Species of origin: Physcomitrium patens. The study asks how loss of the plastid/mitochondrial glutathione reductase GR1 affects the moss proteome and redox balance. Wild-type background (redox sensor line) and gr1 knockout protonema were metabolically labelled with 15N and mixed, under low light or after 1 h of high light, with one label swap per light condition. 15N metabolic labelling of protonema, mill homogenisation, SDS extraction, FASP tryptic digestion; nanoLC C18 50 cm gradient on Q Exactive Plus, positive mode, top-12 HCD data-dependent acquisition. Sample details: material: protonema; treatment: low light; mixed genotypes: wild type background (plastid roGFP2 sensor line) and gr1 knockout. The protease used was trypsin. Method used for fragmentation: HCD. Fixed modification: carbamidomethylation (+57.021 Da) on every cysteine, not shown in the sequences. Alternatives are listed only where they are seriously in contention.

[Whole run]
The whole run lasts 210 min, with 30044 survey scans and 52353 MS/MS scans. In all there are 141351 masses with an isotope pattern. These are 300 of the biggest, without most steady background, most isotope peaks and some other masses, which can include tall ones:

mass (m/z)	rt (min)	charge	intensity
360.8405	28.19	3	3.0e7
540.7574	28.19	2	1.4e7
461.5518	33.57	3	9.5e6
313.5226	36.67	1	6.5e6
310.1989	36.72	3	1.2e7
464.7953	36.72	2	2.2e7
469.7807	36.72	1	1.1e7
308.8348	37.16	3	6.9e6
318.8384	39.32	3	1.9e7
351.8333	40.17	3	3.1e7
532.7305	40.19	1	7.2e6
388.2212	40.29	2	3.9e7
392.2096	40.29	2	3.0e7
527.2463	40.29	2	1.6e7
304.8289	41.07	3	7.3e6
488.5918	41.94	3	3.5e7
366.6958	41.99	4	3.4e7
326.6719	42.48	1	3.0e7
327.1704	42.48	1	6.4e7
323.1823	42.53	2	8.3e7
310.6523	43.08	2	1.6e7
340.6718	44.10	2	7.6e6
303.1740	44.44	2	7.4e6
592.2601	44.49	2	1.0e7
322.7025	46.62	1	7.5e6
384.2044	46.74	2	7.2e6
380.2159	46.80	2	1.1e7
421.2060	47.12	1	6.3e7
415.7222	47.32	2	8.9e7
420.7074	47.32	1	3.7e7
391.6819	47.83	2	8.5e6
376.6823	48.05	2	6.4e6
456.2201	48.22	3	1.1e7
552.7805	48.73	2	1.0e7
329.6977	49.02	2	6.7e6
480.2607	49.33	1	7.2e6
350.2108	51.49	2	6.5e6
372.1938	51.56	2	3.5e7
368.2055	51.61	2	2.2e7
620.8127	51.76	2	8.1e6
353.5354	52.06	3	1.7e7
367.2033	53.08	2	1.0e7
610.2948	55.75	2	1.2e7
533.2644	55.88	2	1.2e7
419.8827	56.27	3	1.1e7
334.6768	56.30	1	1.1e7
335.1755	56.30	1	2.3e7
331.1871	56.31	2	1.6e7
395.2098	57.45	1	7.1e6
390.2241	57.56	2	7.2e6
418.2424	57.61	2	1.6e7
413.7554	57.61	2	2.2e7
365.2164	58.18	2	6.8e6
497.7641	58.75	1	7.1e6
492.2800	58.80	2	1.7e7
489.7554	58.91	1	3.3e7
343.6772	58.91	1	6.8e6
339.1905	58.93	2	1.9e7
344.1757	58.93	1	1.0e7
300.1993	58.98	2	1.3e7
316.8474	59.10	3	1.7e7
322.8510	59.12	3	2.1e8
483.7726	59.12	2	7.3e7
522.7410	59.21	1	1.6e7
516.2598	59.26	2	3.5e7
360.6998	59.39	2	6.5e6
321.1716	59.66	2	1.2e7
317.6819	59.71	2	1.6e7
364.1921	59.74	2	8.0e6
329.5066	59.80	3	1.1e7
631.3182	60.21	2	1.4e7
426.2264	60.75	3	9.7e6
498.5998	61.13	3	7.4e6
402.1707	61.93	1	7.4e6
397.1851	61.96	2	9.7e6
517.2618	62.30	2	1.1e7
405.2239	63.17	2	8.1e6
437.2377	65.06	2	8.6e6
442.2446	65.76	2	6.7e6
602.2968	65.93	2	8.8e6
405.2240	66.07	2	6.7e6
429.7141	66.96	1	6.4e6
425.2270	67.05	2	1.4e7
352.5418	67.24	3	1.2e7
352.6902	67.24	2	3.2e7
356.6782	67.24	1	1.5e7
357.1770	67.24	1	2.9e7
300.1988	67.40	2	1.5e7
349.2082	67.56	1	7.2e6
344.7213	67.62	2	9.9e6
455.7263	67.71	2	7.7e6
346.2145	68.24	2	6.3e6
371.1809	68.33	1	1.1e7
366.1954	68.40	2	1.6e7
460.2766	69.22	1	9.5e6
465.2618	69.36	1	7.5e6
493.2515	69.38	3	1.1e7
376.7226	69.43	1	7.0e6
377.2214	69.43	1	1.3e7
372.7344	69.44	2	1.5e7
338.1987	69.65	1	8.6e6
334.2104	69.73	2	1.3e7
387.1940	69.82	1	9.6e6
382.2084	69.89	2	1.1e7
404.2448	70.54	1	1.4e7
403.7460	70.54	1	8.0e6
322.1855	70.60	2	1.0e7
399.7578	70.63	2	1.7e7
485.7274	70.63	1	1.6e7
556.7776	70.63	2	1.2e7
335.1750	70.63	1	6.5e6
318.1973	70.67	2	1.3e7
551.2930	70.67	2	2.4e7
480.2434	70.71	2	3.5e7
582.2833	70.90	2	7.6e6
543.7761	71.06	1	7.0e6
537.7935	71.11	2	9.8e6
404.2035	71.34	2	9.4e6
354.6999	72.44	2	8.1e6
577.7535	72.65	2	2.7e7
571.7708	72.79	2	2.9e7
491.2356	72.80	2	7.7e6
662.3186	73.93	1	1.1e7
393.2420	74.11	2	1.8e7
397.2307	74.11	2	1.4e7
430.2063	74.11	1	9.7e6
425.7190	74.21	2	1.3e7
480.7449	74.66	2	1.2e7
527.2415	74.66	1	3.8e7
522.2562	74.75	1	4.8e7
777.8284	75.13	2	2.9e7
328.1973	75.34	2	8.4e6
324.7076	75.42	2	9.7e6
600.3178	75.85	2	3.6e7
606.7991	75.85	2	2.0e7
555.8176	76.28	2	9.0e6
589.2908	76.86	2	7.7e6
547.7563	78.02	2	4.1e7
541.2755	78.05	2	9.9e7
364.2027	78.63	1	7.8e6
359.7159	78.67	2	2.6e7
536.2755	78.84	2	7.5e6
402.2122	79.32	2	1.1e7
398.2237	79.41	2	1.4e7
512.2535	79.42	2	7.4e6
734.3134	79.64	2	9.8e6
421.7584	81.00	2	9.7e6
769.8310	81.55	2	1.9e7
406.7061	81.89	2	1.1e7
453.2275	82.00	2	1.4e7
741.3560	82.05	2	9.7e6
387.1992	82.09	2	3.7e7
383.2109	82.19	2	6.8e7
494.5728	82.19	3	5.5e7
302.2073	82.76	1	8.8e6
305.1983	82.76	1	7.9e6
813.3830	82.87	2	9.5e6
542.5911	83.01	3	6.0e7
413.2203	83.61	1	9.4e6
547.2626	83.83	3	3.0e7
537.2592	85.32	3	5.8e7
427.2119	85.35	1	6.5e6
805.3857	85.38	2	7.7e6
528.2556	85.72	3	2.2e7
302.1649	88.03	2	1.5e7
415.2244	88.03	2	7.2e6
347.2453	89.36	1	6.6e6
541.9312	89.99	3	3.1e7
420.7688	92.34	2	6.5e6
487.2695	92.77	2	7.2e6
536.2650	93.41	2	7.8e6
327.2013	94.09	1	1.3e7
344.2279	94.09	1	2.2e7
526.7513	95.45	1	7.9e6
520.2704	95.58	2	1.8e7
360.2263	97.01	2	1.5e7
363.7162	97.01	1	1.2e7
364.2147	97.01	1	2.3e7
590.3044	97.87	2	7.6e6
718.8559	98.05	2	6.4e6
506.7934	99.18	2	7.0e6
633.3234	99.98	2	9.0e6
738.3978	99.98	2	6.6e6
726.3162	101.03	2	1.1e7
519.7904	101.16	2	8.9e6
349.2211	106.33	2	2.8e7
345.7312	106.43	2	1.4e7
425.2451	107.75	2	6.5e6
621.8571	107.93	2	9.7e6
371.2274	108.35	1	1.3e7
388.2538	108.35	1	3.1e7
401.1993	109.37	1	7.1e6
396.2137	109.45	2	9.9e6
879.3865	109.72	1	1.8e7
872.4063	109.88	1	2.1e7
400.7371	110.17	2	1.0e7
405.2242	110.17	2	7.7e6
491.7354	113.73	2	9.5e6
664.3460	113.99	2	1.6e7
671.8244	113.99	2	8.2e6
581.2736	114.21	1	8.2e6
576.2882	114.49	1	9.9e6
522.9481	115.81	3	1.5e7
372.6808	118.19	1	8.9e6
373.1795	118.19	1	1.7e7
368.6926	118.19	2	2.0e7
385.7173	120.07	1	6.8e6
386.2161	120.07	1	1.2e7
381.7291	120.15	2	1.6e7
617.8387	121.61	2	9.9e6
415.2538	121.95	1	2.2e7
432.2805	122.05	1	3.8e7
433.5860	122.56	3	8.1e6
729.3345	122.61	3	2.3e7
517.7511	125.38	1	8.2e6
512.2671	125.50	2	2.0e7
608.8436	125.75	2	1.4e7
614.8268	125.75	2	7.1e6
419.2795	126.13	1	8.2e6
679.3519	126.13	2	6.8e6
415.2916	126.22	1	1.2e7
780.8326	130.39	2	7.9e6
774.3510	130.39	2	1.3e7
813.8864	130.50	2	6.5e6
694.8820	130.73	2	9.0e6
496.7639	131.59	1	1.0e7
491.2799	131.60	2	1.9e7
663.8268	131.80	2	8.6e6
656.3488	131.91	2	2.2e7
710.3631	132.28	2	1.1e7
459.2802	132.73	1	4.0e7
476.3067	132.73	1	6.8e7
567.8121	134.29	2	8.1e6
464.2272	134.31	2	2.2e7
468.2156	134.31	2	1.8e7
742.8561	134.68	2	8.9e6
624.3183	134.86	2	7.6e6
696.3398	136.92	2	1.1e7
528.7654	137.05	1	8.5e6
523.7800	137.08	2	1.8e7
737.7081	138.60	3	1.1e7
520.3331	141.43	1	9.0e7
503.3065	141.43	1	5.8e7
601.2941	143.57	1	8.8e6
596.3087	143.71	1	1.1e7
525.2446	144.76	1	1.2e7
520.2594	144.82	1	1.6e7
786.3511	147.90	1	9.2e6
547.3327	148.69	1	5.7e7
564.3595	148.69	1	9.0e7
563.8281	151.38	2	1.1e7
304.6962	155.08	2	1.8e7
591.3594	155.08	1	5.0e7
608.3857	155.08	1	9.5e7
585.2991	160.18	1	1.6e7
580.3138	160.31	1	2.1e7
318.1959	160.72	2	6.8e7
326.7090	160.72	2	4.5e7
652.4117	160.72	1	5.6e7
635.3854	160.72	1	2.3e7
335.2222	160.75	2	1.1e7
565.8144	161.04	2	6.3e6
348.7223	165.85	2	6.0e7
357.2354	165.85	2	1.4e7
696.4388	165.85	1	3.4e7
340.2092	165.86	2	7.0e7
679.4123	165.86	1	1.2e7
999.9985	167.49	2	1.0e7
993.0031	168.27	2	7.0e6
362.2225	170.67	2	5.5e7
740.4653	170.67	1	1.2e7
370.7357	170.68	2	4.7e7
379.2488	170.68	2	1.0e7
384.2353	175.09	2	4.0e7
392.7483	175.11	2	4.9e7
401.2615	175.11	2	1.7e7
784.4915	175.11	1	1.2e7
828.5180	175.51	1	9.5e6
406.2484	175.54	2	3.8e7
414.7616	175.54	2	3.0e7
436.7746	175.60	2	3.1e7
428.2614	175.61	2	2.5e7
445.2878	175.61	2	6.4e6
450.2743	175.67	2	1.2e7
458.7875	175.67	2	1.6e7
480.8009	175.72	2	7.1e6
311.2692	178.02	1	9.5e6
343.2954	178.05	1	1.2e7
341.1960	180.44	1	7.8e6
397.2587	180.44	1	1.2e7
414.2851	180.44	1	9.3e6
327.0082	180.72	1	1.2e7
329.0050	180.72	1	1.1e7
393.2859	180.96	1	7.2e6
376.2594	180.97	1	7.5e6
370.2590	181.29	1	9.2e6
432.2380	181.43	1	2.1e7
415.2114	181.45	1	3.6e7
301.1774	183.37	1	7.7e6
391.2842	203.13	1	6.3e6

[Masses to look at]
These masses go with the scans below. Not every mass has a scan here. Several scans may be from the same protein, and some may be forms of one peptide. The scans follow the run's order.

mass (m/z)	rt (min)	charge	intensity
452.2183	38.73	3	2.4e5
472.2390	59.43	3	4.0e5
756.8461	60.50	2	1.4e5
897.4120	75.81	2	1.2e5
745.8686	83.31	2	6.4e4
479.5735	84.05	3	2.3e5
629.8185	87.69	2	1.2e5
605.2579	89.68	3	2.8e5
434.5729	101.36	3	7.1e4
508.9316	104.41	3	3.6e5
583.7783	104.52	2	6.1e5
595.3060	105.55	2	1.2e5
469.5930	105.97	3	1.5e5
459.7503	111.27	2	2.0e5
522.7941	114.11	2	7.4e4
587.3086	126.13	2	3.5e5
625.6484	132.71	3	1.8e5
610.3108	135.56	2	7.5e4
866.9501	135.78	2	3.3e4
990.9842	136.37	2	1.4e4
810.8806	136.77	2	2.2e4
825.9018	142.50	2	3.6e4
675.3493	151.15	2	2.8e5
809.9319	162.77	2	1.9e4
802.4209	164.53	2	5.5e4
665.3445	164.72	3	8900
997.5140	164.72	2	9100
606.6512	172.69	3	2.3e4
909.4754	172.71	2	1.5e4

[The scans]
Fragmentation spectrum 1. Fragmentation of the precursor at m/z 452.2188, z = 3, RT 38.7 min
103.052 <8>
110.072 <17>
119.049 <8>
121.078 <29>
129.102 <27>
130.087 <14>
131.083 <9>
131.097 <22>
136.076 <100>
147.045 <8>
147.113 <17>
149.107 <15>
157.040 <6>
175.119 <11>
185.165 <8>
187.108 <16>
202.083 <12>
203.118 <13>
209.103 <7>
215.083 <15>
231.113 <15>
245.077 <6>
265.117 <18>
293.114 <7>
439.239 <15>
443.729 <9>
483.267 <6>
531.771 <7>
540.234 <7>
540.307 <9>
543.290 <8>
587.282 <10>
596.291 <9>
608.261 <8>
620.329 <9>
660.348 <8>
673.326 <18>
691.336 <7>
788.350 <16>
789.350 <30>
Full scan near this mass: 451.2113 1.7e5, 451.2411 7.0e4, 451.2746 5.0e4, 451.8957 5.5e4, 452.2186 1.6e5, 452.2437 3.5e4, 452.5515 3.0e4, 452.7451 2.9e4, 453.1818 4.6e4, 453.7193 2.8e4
Suggested sequence: YEDVIDHHAQK
Confidence: high
Ion assignments: 147.113 [y1], 483.267 [y4], 620.329 [y5], 531.771 [y9 2+], 596.291 [y10 2+], 293.114 [b2], 129.102 [y1-H2O], 130.087 [y1-NH3], 587.282 [y10-H2O 2+], 265.117 [a2], 110.072 [Imm-H], 136.076 [Imm-Y]

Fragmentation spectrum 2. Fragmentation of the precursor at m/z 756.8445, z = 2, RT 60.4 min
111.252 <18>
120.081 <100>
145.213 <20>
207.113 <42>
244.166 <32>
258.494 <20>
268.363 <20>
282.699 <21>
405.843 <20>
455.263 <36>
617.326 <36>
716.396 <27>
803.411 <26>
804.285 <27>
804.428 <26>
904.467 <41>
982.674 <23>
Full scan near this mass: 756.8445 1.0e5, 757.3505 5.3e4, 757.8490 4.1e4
Suggested sequence: FSDDGSTSVSGTQPK
Confidence: fairly high
Ion assignments: 244.166 [y2], 617.326 [y6], 716.396 [y7], 803.411 [y8], 904.467 [y9], 455.263 [y4-H2O], 207.113 [a2], 120.081 [Imm-F]

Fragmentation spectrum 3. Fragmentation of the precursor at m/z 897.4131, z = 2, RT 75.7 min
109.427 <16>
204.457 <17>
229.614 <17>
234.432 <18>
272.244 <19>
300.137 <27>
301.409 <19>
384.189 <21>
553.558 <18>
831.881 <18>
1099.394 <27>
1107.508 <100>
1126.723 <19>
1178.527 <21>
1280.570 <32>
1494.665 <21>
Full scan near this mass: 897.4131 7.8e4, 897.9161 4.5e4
Suggested sequence: MPASQTAPTSEYGPSNR
Confidence: fairly high
Ion assignments: 1107.508 [y10], 1178.527 [y11], 1494.665 [y14], 831.881 [y16 2+], 300.137 [b3]

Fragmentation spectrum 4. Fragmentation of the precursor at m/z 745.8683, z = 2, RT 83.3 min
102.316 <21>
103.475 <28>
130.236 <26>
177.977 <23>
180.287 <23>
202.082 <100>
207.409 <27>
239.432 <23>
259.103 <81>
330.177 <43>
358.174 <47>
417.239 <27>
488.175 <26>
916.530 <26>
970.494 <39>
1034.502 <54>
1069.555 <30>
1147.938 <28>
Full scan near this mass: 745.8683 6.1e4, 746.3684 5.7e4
Suggested sequence: NSGVVGGAM(+15.99)DAVGGGVK
Confidence: fairly high
Ion assignments: 417.239 [y5], 1034.502 [y12], 202.082 [b2], 259.103 [b3], 358.174 [b4], 970.494 [y12-CH4SO], 330.177 [a4]

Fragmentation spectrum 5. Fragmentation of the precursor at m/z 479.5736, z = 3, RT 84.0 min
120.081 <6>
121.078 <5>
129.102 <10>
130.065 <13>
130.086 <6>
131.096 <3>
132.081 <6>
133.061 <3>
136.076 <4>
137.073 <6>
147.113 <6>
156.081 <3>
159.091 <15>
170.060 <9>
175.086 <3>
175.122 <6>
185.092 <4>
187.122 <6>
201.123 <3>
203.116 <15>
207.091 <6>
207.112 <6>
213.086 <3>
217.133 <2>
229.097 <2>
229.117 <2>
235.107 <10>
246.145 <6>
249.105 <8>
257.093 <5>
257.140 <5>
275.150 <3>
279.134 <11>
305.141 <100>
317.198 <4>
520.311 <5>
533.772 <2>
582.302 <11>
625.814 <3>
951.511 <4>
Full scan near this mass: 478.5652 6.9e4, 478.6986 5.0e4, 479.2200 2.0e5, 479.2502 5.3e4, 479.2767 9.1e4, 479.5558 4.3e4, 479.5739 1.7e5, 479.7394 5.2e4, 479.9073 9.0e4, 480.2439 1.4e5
Suggested sequence: WSPDSSEKPYLK
Confidence: high
Ion assignments: 147.113 [y1], 520.311 [y4], 951.511 [y8], 533.772 [y9 2+], 582.302 [y10 2+], 625.814 [y11 2+], 129.102 [y1-H2O], 130.086 [y1-NH3], 136.076 [Imm-Y], 159.091 [Imm-W]

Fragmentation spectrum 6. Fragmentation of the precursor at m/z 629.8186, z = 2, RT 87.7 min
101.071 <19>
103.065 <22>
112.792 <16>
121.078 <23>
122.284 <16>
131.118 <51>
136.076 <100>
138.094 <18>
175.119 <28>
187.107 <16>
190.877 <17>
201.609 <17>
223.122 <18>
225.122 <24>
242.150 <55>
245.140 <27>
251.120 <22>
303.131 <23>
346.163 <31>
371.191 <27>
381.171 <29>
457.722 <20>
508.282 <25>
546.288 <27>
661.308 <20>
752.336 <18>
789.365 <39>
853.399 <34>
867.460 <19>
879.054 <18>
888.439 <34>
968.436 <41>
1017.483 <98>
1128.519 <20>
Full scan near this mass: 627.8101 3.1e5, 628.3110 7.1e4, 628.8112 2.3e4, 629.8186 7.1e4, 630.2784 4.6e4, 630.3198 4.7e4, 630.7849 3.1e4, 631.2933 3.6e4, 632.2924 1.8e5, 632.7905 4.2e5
Suggested sequence: LQEVQDELER
Confidence: high
Ion assignments: 175.119 [y1], 546.288 [y4], 661.308 [y5], 789.365 [y6], 888.439 [y7], 1017.483 [y8], 242.150 [b2], 371.191 [b3], 1128.519 [y9-NH3], 225.122 [b2-NH3], 101.071 [Imm-Q]

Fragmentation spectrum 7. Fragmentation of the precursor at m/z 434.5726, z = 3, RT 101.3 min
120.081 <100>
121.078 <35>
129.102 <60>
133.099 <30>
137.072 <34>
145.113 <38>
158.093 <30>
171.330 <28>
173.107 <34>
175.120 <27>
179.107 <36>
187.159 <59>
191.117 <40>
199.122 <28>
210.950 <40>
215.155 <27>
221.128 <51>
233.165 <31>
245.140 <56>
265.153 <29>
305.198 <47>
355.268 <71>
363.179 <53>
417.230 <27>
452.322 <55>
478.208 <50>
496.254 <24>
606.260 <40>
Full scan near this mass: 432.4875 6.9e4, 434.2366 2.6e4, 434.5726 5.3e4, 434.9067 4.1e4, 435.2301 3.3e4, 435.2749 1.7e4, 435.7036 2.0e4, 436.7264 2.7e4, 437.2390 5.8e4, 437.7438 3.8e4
Suggested sequence: KIIPPFQDGMR
Confidence: high
Ion assignments: 175.120 [y1], 363.179 [y3], 478.208 [y4], 606.260 [y5], 355.268 [b3], 452.322 [b4], 158.093 [y1-NH3], 120.081 [Imm-F]

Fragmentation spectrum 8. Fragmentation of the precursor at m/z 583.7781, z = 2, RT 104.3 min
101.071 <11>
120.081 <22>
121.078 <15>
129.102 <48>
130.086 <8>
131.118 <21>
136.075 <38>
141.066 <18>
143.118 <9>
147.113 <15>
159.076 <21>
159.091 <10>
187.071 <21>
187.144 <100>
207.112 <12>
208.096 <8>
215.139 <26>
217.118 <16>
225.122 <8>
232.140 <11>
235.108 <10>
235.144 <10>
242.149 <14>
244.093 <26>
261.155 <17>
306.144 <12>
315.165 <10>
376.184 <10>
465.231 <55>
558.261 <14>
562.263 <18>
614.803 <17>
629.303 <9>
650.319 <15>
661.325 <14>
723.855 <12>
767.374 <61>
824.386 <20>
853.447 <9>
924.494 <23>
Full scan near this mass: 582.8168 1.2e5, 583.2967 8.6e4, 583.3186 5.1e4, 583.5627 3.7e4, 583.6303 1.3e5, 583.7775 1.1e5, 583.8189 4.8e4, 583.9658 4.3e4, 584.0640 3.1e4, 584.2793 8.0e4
Suggested sequence: GEGVYVWDNK
Confidence: high
Ion assignments: 147.113 [y1], 261.155 [y2], 376.184 [y3], 562.263 [y4], 661.325 [y5], 824.386 [y6], 187.071 [b2], 244.093 [b3], 129.102 [y1-H2O], 130.086 [y1-NH3], 159.076 [a2], 136.075 [Imm-Y], 159.091 [Imm-W]

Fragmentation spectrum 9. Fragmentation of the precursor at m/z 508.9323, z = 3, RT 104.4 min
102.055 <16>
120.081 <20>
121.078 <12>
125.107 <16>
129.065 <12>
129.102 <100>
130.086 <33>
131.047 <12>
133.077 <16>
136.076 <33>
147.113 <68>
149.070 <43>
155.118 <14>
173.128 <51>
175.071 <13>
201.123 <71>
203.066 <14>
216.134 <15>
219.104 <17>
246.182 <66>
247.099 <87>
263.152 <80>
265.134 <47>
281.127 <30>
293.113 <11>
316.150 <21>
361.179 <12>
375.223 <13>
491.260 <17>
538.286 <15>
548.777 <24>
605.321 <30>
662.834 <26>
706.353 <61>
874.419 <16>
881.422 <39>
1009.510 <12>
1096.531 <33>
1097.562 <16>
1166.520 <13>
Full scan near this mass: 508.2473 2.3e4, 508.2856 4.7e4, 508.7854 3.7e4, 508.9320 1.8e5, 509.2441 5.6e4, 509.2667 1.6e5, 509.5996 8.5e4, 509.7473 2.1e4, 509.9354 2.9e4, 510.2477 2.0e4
Suggested sequence: LSDLSKDDLYEVK
Confidence: high
Ion assignments: 147.113 [y1], 246.182 [y2], 375.223 [y3], 538.286 [y4], 881.422 [y7], 1009.510 [y8], 548.777 [y9 2+], 605.321 [y10 2+], 662.834 [y11 2+], 706.353 [y12 2+], 201.123 [b2], 316.150 [b3], 874.419 [b8], 129.102 [y1-H2O], 130.086 [y1-NH3], 173.128 [a2], 175.071 [internal-SD-CO], 203.066 [internal-SD], 216.134 [internal-SK], 293.113 [internal-YE], 102.055 [Imm-E], 136.076 [Imm-Y]

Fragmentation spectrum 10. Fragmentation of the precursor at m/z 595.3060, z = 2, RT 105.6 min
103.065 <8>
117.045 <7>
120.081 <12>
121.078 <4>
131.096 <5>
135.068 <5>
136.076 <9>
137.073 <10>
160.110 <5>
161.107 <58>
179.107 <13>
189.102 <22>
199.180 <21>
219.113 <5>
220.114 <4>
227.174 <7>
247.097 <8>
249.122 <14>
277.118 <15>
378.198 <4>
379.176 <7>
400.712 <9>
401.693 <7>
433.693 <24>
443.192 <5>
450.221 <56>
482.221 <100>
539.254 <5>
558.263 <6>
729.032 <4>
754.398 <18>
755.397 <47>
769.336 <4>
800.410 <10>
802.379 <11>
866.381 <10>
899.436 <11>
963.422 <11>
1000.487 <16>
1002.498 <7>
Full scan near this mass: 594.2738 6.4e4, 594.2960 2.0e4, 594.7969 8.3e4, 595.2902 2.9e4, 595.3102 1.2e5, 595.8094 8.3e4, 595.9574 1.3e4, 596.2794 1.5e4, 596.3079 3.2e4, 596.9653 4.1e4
Suggested sequence: IIPPFQDGM(+15.99)R
Confidence: fairly high
Ion assignments: 379.176 [y3], 769.336 [y6], 866.381 [y7], 433.693 [y7 2+], 963.422 [y8], 482.221 [y8 2+], 227.174 [b2], 558.263 [y5-CH4SO], 802.379 [y7-CH4SO], 401.693 [y7-CH4SO 2+], 899.436 [y8-CH4SO], 450.221 [y8-CH4SO 2+], 199.180 [a2], 120.081 [Imm-F]

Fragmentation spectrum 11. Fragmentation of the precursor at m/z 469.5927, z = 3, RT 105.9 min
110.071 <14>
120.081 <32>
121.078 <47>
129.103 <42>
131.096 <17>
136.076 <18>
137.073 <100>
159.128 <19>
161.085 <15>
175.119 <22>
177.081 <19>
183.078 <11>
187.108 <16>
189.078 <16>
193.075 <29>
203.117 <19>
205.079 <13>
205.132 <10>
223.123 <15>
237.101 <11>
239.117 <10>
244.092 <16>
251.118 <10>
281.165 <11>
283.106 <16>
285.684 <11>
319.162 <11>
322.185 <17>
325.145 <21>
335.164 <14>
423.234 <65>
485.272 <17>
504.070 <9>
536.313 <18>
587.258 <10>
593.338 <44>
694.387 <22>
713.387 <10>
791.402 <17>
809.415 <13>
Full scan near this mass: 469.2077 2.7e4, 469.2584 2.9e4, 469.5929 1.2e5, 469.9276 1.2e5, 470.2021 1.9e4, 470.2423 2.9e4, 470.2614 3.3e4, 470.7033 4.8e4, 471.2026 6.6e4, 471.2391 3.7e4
Suggested sequence: IKNEIDTGLTFR
Confidence: high
Ion assignments: 175.119 [y1], 322.185 [y2], 423.234 [y3], 536.313 [y4], 593.338 [y5], 694.387 [y6], 809.415 [y7], 485.272 [b4], 713.387 [b6], 203.117 [y3-H2O 2+], 791.402 [y7-H2O], 120.081 [Imm-F]

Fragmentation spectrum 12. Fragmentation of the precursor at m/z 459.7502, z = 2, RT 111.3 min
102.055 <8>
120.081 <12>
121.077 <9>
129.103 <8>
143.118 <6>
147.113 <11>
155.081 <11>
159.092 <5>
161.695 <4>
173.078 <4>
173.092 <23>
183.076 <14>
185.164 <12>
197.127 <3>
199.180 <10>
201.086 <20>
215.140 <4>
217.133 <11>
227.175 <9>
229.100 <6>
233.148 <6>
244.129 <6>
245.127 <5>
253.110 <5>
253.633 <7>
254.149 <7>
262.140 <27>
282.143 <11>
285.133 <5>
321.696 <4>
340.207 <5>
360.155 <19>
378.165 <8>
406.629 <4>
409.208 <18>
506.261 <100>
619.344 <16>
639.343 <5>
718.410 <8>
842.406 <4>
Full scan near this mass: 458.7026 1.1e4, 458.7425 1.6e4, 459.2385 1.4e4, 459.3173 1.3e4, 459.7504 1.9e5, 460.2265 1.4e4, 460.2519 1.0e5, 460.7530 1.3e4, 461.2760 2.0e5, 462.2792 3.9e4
Suggested sequence: EAVLPFDK
Confidence: high
Ion assignments: 147.113 [y1], 262.140 [y2], 409.208 [y3], 506.261 [y4], 253.633 [y4 2+], 619.344 [y5], 718.410 [y6], 201.086 [b2], 129.103 [y1-H2O], 244.129 [y2-H2O], 183.076 [b2-H2O], 282.143 [b3-H2O], 639.343 [b6-H2O], 102.055 [a1], 173.092 [a2], 217.133 [internal-PF-CO], 245.127 [internal-PF], 360.155 [internal-PFD], 120.081 [Imm-F]

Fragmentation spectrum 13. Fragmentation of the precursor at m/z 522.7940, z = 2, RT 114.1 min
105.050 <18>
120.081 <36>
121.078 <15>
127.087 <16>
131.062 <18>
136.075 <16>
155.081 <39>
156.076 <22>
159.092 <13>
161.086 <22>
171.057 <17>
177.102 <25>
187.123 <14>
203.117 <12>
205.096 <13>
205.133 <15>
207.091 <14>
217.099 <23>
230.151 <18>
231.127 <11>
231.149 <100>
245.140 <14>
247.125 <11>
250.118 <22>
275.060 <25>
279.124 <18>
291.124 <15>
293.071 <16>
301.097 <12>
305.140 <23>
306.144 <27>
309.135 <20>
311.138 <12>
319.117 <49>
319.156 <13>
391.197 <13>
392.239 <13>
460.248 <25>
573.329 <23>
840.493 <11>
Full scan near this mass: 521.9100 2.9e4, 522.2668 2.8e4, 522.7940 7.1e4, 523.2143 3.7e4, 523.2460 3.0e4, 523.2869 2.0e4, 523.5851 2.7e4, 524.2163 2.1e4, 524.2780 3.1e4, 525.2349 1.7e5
Suggested sequence: no confident match

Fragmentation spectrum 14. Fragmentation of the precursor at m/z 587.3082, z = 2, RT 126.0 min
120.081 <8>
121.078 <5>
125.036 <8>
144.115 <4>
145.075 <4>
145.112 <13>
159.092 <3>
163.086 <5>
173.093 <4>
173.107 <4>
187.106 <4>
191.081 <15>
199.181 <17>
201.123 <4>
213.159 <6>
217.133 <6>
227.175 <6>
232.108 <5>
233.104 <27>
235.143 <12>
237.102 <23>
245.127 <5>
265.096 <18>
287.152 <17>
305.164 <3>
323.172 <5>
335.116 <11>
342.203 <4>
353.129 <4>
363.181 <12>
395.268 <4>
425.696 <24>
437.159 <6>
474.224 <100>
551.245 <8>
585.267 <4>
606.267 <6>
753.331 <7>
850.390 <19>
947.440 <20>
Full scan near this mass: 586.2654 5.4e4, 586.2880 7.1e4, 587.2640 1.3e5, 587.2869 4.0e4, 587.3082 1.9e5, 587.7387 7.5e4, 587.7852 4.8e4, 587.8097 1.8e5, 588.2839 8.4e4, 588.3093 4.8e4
Compared with scan 10, this peptide measures about 16.00 Da lighter. Shared peaks include that scan's b2. Moved by the same mass, divided by the ion's charge: scan 10's y3 to 363.181, y6 to 753.331, y7 to 850.390, y7 2+ to 425.696, y8 to 947.440.
Suggested sequence: IIPPFQDGMR
Confidence: high
Ion assignments: 363.181 [y3], 606.267 [y5], 753.331 [y6], 850.390 [y7], 425.696 [y7 2+], 947.440 [y8], 474.224 [y8 2+], 227.175 [b2], 199.181 [a2], 217.133 [internal-PF-CO], 245.127 [internal-PF], 585.267 [internal-PPFQD], 120.081 [Imm-F]

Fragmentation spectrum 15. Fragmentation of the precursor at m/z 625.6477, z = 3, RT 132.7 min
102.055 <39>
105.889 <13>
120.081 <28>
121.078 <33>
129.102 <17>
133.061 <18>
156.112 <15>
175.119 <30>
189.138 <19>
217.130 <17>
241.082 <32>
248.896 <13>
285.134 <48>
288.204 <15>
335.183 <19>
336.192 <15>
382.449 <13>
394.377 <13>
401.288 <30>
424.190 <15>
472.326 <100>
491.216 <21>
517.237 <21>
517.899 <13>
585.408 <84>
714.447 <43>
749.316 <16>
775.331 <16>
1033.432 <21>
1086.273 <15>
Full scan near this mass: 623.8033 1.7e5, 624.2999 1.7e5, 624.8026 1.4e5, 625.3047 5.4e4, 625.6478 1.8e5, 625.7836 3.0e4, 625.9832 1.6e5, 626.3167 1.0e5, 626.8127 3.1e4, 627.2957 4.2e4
Suggested sequence: FHPYTEEEQEIAILR
Confidence: high
Ion assignments: 175.119 [y1], 288.204 [y2], 401.288 [y3], 472.326 [y4], 585.408 [y5], 714.447 [y6], 285.134 [b2], 775.331 [b6], 1033.432 [b8], 491.216 [internal-PYTE], 102.055 [Imm-E], 120.081 [Imm-F]

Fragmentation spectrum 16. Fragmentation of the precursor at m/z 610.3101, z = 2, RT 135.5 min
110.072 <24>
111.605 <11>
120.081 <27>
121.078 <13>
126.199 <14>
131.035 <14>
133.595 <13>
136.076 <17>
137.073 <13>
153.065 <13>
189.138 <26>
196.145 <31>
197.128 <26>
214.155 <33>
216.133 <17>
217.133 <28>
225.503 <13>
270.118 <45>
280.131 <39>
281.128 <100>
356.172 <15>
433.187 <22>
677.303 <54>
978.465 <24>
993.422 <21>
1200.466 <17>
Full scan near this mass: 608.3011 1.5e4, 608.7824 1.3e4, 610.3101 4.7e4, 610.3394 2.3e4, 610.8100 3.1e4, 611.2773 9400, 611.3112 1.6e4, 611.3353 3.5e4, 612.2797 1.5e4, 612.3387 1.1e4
Suggested sequence: QLSTLPFYHN
Confidence: fairly high
Ion assignments: 270.118 [y2], 433.187 [y3], 677.303 [y5], 978.465 [y8], 214.155 [a2], 110.072 [Imm-H], 120.081 [Imm-F], 136.076 [Imm-Y]

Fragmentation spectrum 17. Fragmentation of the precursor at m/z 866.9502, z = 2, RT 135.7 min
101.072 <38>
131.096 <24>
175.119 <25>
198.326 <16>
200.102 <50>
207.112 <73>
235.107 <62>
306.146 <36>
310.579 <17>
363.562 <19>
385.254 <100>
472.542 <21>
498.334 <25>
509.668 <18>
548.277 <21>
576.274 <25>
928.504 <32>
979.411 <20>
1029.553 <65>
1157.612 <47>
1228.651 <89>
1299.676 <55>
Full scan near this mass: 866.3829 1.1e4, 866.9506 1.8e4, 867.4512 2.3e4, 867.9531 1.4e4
Suggested sequence: SFAQAAQTETEALPLR
Confidence: high
Ion assignments: 175.119 [y1], 385.254 [y3], 498.334 [y4], 928.504 [y8], 1029.553 [y9], 1157.612 [y10], 1228.651 [y11], 1299.676 [y12], 235.107 [b2], 306.146 [b3], 576.274 [b6], 207.112 [a2], 548.277 [a6], 200.102 [internal-AQ], 101.072 [Imm-Q]

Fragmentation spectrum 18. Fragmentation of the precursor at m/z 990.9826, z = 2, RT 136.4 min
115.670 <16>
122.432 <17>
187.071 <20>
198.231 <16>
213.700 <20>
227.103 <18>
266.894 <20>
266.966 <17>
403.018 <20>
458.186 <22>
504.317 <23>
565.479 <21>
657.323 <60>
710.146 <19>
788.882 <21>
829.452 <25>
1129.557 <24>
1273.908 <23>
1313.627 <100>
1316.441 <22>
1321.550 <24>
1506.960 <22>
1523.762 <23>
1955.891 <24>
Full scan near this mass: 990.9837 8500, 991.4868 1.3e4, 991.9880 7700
Suggested sequence: AAGEEPLPEEEPNNPIFK
Confidence: low
Ion assignments: 504.317 [y4], 829.452 [y7], 1313.627 [y11], 657.323 [y11 2+], 1523.762 [y13], 458.186 [b5], 187.071 [internal-GE], 227.103 [internal-EP]

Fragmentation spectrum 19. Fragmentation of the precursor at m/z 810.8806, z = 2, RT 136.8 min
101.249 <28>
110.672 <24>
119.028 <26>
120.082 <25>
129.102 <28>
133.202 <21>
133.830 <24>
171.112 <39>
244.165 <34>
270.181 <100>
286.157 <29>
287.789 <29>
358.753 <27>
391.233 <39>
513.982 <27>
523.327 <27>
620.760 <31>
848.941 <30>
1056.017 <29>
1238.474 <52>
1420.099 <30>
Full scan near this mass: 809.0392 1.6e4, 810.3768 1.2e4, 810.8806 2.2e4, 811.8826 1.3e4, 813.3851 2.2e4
Suggested sequence: IGVLGEDDDGEEFPK with an M+1 precursor
Confidence: fairly high
Ion assignments: 244.165 [y2], 391.233 [y3], 171.112 [b2], 270.181 [b3], 129.102 [y1-H2O], 120.082 [Imm-F]

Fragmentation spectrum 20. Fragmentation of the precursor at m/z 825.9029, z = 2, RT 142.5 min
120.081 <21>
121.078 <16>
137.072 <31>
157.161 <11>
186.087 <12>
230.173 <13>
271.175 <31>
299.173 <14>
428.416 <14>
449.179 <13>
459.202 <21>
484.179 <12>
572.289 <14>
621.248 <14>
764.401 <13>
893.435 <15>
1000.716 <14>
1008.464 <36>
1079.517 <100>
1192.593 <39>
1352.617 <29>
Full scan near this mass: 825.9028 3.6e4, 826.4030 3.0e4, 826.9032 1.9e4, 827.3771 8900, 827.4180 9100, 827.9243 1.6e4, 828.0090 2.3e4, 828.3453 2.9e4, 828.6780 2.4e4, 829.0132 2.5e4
Suggested sequence: AGGLCIADEVQTGFGR
Confidence: fairly high
Ion assignments: 764.401 [y7], 893.435 [y8], 1008.464 [y9], 1079.517 [y10], 1192.593 [y11], 1352.617 [y12], 186.087 [b3], 299.173 [b4], 459.202 [b5], 572.289 [b6], 271.175 [a4], 120.081 [Imm-F]

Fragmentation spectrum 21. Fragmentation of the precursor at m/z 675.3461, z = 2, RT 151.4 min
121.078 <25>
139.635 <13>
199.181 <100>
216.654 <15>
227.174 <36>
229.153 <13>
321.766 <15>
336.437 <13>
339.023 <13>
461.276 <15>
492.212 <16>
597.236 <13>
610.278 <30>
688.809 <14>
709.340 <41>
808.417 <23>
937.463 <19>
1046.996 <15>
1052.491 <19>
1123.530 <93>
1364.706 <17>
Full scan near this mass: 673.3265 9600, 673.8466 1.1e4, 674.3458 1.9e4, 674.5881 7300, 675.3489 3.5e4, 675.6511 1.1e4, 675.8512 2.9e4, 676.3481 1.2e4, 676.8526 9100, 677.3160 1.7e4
Suggested sequence: LIADEVVCAFGR
Confidence: high
Ion assignments: 610.278 [y5], 709.340 [y6], 808.417 [y7], 937.463 [y8], 1052.491 [y9], 1123.530 [y10], 227.174 [b2], 199.181 [a2]

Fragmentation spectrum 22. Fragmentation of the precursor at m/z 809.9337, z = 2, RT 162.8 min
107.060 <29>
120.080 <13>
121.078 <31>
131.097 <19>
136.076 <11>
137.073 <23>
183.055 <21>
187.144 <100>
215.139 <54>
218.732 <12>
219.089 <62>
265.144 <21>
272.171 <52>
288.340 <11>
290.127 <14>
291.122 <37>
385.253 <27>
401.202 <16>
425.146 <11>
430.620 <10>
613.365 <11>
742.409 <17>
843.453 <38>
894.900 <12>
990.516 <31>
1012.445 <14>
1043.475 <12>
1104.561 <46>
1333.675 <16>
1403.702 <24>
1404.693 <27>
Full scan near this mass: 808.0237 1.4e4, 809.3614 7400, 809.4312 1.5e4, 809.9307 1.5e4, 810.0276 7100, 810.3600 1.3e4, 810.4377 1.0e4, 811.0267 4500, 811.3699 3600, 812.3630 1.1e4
Suggested sequence: TLADLNFTEEVIPR with an M+1 precursor
Confidence: high
Ion assignments: 272.171 [y2], 385.253 [y3], 613.365 [y5], 742.409 [y6], 843.453 [y7], 990.516 [y8], 1104.561 [y9], 1403.702 [y12], 215.139 [b2], 401.202 [b4], 187.144 [a2], 120.080 [Imm-F]

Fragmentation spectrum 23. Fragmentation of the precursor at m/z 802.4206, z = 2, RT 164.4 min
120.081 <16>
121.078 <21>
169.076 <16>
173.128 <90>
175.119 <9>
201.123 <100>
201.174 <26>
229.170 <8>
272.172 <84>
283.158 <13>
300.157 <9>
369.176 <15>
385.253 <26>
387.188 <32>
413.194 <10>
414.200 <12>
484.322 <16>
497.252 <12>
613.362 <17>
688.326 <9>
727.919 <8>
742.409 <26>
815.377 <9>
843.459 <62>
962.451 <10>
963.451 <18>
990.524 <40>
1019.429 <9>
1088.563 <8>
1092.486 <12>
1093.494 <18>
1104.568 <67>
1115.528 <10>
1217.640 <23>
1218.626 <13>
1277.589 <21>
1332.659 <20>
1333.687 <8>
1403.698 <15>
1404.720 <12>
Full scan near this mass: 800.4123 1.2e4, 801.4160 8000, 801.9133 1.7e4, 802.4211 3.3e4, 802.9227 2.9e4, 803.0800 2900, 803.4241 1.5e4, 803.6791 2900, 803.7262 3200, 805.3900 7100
Suggested sequence: SLADLNFTEEVIPR
Confidence: high
Ion assignments: 175.119 [y1], 272.172 [y2], 385.253 [y3], 484.322 [y4], 613.362 [y5], 742.409 [y6], 843.459 [y7], 990.524 [y8], 1104.568 [y9], 1217.640 [y10], 1403.698 [y12], 201.123 [b2], 387.188 [b4], 1332.659 [b12], 369.176 [b4-H2O], 173.128 [a2], 300.157 [internal-LAD], 414.200 [internal-ADLN], 120.081 [Imm-F]

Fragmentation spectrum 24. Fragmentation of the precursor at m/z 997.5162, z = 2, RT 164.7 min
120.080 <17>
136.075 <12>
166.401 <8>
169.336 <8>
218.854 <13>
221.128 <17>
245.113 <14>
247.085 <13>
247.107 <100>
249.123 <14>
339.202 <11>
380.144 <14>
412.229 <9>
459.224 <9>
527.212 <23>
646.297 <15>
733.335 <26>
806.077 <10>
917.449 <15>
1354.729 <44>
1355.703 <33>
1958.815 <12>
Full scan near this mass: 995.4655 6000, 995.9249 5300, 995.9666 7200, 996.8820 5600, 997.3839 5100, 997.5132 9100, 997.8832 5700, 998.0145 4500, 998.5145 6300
Suggested sequence: FTYDIPLQVAISPEGESK
Confidence: fairly high
Ion assignments: 646.297 [y6], 733.335 [y7], 917.449 [y9], 459.224 [y9 2+], 1354.729 [y13], 249.123 [b2], 527.212 [b4], 221.128 [a2], 339.202 [internal-PLQ], 380.144 [internal-TYD], 120.080 [Imm-F], 136.075 [Imm-Y]

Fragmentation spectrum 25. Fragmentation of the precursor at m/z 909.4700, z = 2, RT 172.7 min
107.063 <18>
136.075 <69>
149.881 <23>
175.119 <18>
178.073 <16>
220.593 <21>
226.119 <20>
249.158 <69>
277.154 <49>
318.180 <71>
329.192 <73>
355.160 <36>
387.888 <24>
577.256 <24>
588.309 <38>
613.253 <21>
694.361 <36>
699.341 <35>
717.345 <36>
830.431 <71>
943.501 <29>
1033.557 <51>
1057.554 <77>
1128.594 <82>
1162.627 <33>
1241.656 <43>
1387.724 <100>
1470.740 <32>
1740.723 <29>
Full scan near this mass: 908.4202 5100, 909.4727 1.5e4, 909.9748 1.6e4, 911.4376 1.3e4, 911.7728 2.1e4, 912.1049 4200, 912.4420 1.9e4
Suggested sequence: LYANDLANLIESATPGR
Confidence: high
Ion assignments: 175.119 [y1], 329.192 [y3], 588.309 [y6], 717.345 [y7], 830.431 [y8], 943.501 [y9], 1057.554 [y10], 1128.594 [y11], 1241.656 [y12], 1470.740 [y14], 277.154 [b2], 577.256 [b5], 699.341 [y7-H2O], 249.158 [a2], 136.075 [Imm-Y]

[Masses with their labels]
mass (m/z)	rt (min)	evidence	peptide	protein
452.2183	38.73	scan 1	YEDVIDHHAQK	Reticulon-like protein (A9U1K8)
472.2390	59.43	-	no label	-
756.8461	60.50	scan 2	FSDDGSTSVSGTQPK	Nucleosome assembly protein family (A0A7I4BJT6)
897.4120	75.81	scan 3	MPASQTAPTSEYGPSNR	a variant or close relative of Reticulon-like protein (A9U1K8)
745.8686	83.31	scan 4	NSGVVGGAM(+15.99)DAVGGGVK	Uncharacterized protein (A0A2K1K6V5)
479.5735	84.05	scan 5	WSPDSSEKPYLK	Succinate dehydrogenase [ubiquinone] iron-sulfur subunit, mitochondrial (A0A2K1JQD8)
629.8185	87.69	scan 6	LQEVQDELER	Nucleosome assembly protein family (A0A7I4BJT6)
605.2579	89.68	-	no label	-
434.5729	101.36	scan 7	KIIPPFQDGMR	Uncharacterized protein (A0A2K1LAP2)
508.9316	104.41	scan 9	LSDLSKDDLYEVK	Carbamoyl phosphate synthase arginine-specific large chain, chloroplastic (A0A2K1L282)
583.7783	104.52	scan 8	GEGVYVWDNK	Uncharacterized protein (A0A2K1LAP2)
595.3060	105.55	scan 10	IIPPFQDGM(+15.99)R	Uncharacterized protein (A0A2K1LAP2)
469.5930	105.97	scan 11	IKNEIDTGLTFR	Succinate dehydrogenase [ubiquinone] iron-sulfur subunit, mitochondrial (A0A2K1JQD8)
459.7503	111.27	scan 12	EAVLPFDK	Carbamoyl phosphate synthase arginine-specific large chain, chloroplastic (A0A2K1L282)
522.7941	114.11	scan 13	no label	-
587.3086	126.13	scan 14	IIPPFQDGMR	Uncharacterized protein (A0A2K1LAP2)
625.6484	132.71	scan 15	FHPYTEEEQEIAILR	Uncharacterized protein (A0A2K1K6V5)
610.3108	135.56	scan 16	QLSTLPFYHN	Uncharacterized protein (A0A2K1LAP2)
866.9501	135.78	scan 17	SFAQAAQTETEALPLR	Eukaryotic translation initiation factor 3 subunit H (A0A7I4CZP8)
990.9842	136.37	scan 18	AAGEEPLPEEEPNNPIFK (uncertain)	Eukaryotic translation initiation factor 3 subunit H (A0A7I4CZP8), if the peptide is right
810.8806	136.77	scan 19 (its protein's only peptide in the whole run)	IGVLGEDDDGEEFPK with an M+1 precursor	Uncharacterized protein (A0A2K1IAA3) (rests on one peptide)
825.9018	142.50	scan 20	AGGLCIADEVQTGFGR	alanine--glyoxylate transaminase (A9RWB7)
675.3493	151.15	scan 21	LIADEVVCAFGR	Uncharacterized protein (A0A2K1LAP2)
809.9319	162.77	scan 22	TLADLNFTEEVIPR with an M+1 precursor	a variant or close relative of Carbamoyl phosphate synthase arginine-specific large chain, chloroplastic (A0A2K1L282)
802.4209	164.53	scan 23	SLADLNFTEEVIPR	Carbamoyl phosphate synthase arginine-specific large chain, chloroplastic (A0A2K1L282)
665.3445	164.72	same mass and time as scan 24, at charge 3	FTYDIPLQVAISPEGESK	Fumarylacetoacetase (A0A7I4DWH1)
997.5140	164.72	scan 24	FTYDIPLQVAISPEGESK	Fumarylacetoacetase (A0A7I4DWH1)
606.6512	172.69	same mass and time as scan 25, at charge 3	LYANDLANLIESATPGR	alanine--glyoxylate transaminase (A9RWB7)
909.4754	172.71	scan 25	LYANDLANLIESATPGR	alanine--glyoxylate transaminase (A9RWB7)

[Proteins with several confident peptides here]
- Scans 1 and 3: 2 peptides of Reticulon-like protein (LOC112290153, A9U1K8) or of its close relatives.
- Scans 2 and 6: 2 peptides of Nucleosome assembly protein family (LOC112295532, A0A7I4BJT6). These scans cover residues 28-37 and 138-152 of its 264 residues.
- Scans 4 and 15: 2 peptides of Uncharacterized protein (LOC112285716, A0A2K1K6V5). These scans cover residues 388-402 and 415-431 of its 511 residues.
- Scans 5 and 11: 2 peptides of Succinate dehydrogenase [ubiquinone] iron-sulfur subunit, mitochondrial (LOC112289680, A0A2K1JQD8). These scans cover residues 65-76 and 96-107 of its 289 residues.
- Scans 7, 8, 10, 14, 16 and 21: 5 peptides of Uncharacterized protein (LOC112285886, A0A2K1LAP2). These scans cover residues 67-76, 106-115, 286-297 and 384-394 of its 493 residues.
- Scans 9, 12, 22 and 23: 4 peptides of Carbamoyl phosphate synthase arginine-specific large chain, chloroplastic (LOC112275723, A0A2K1L282) or of its close relatives.
- Scans 20 and 25: 2 peptides of alanine--glyoxylate transaminase (LOC112287430, A9RWB7). These scans cover residues 240-256 and 289-304 of its 482 residues.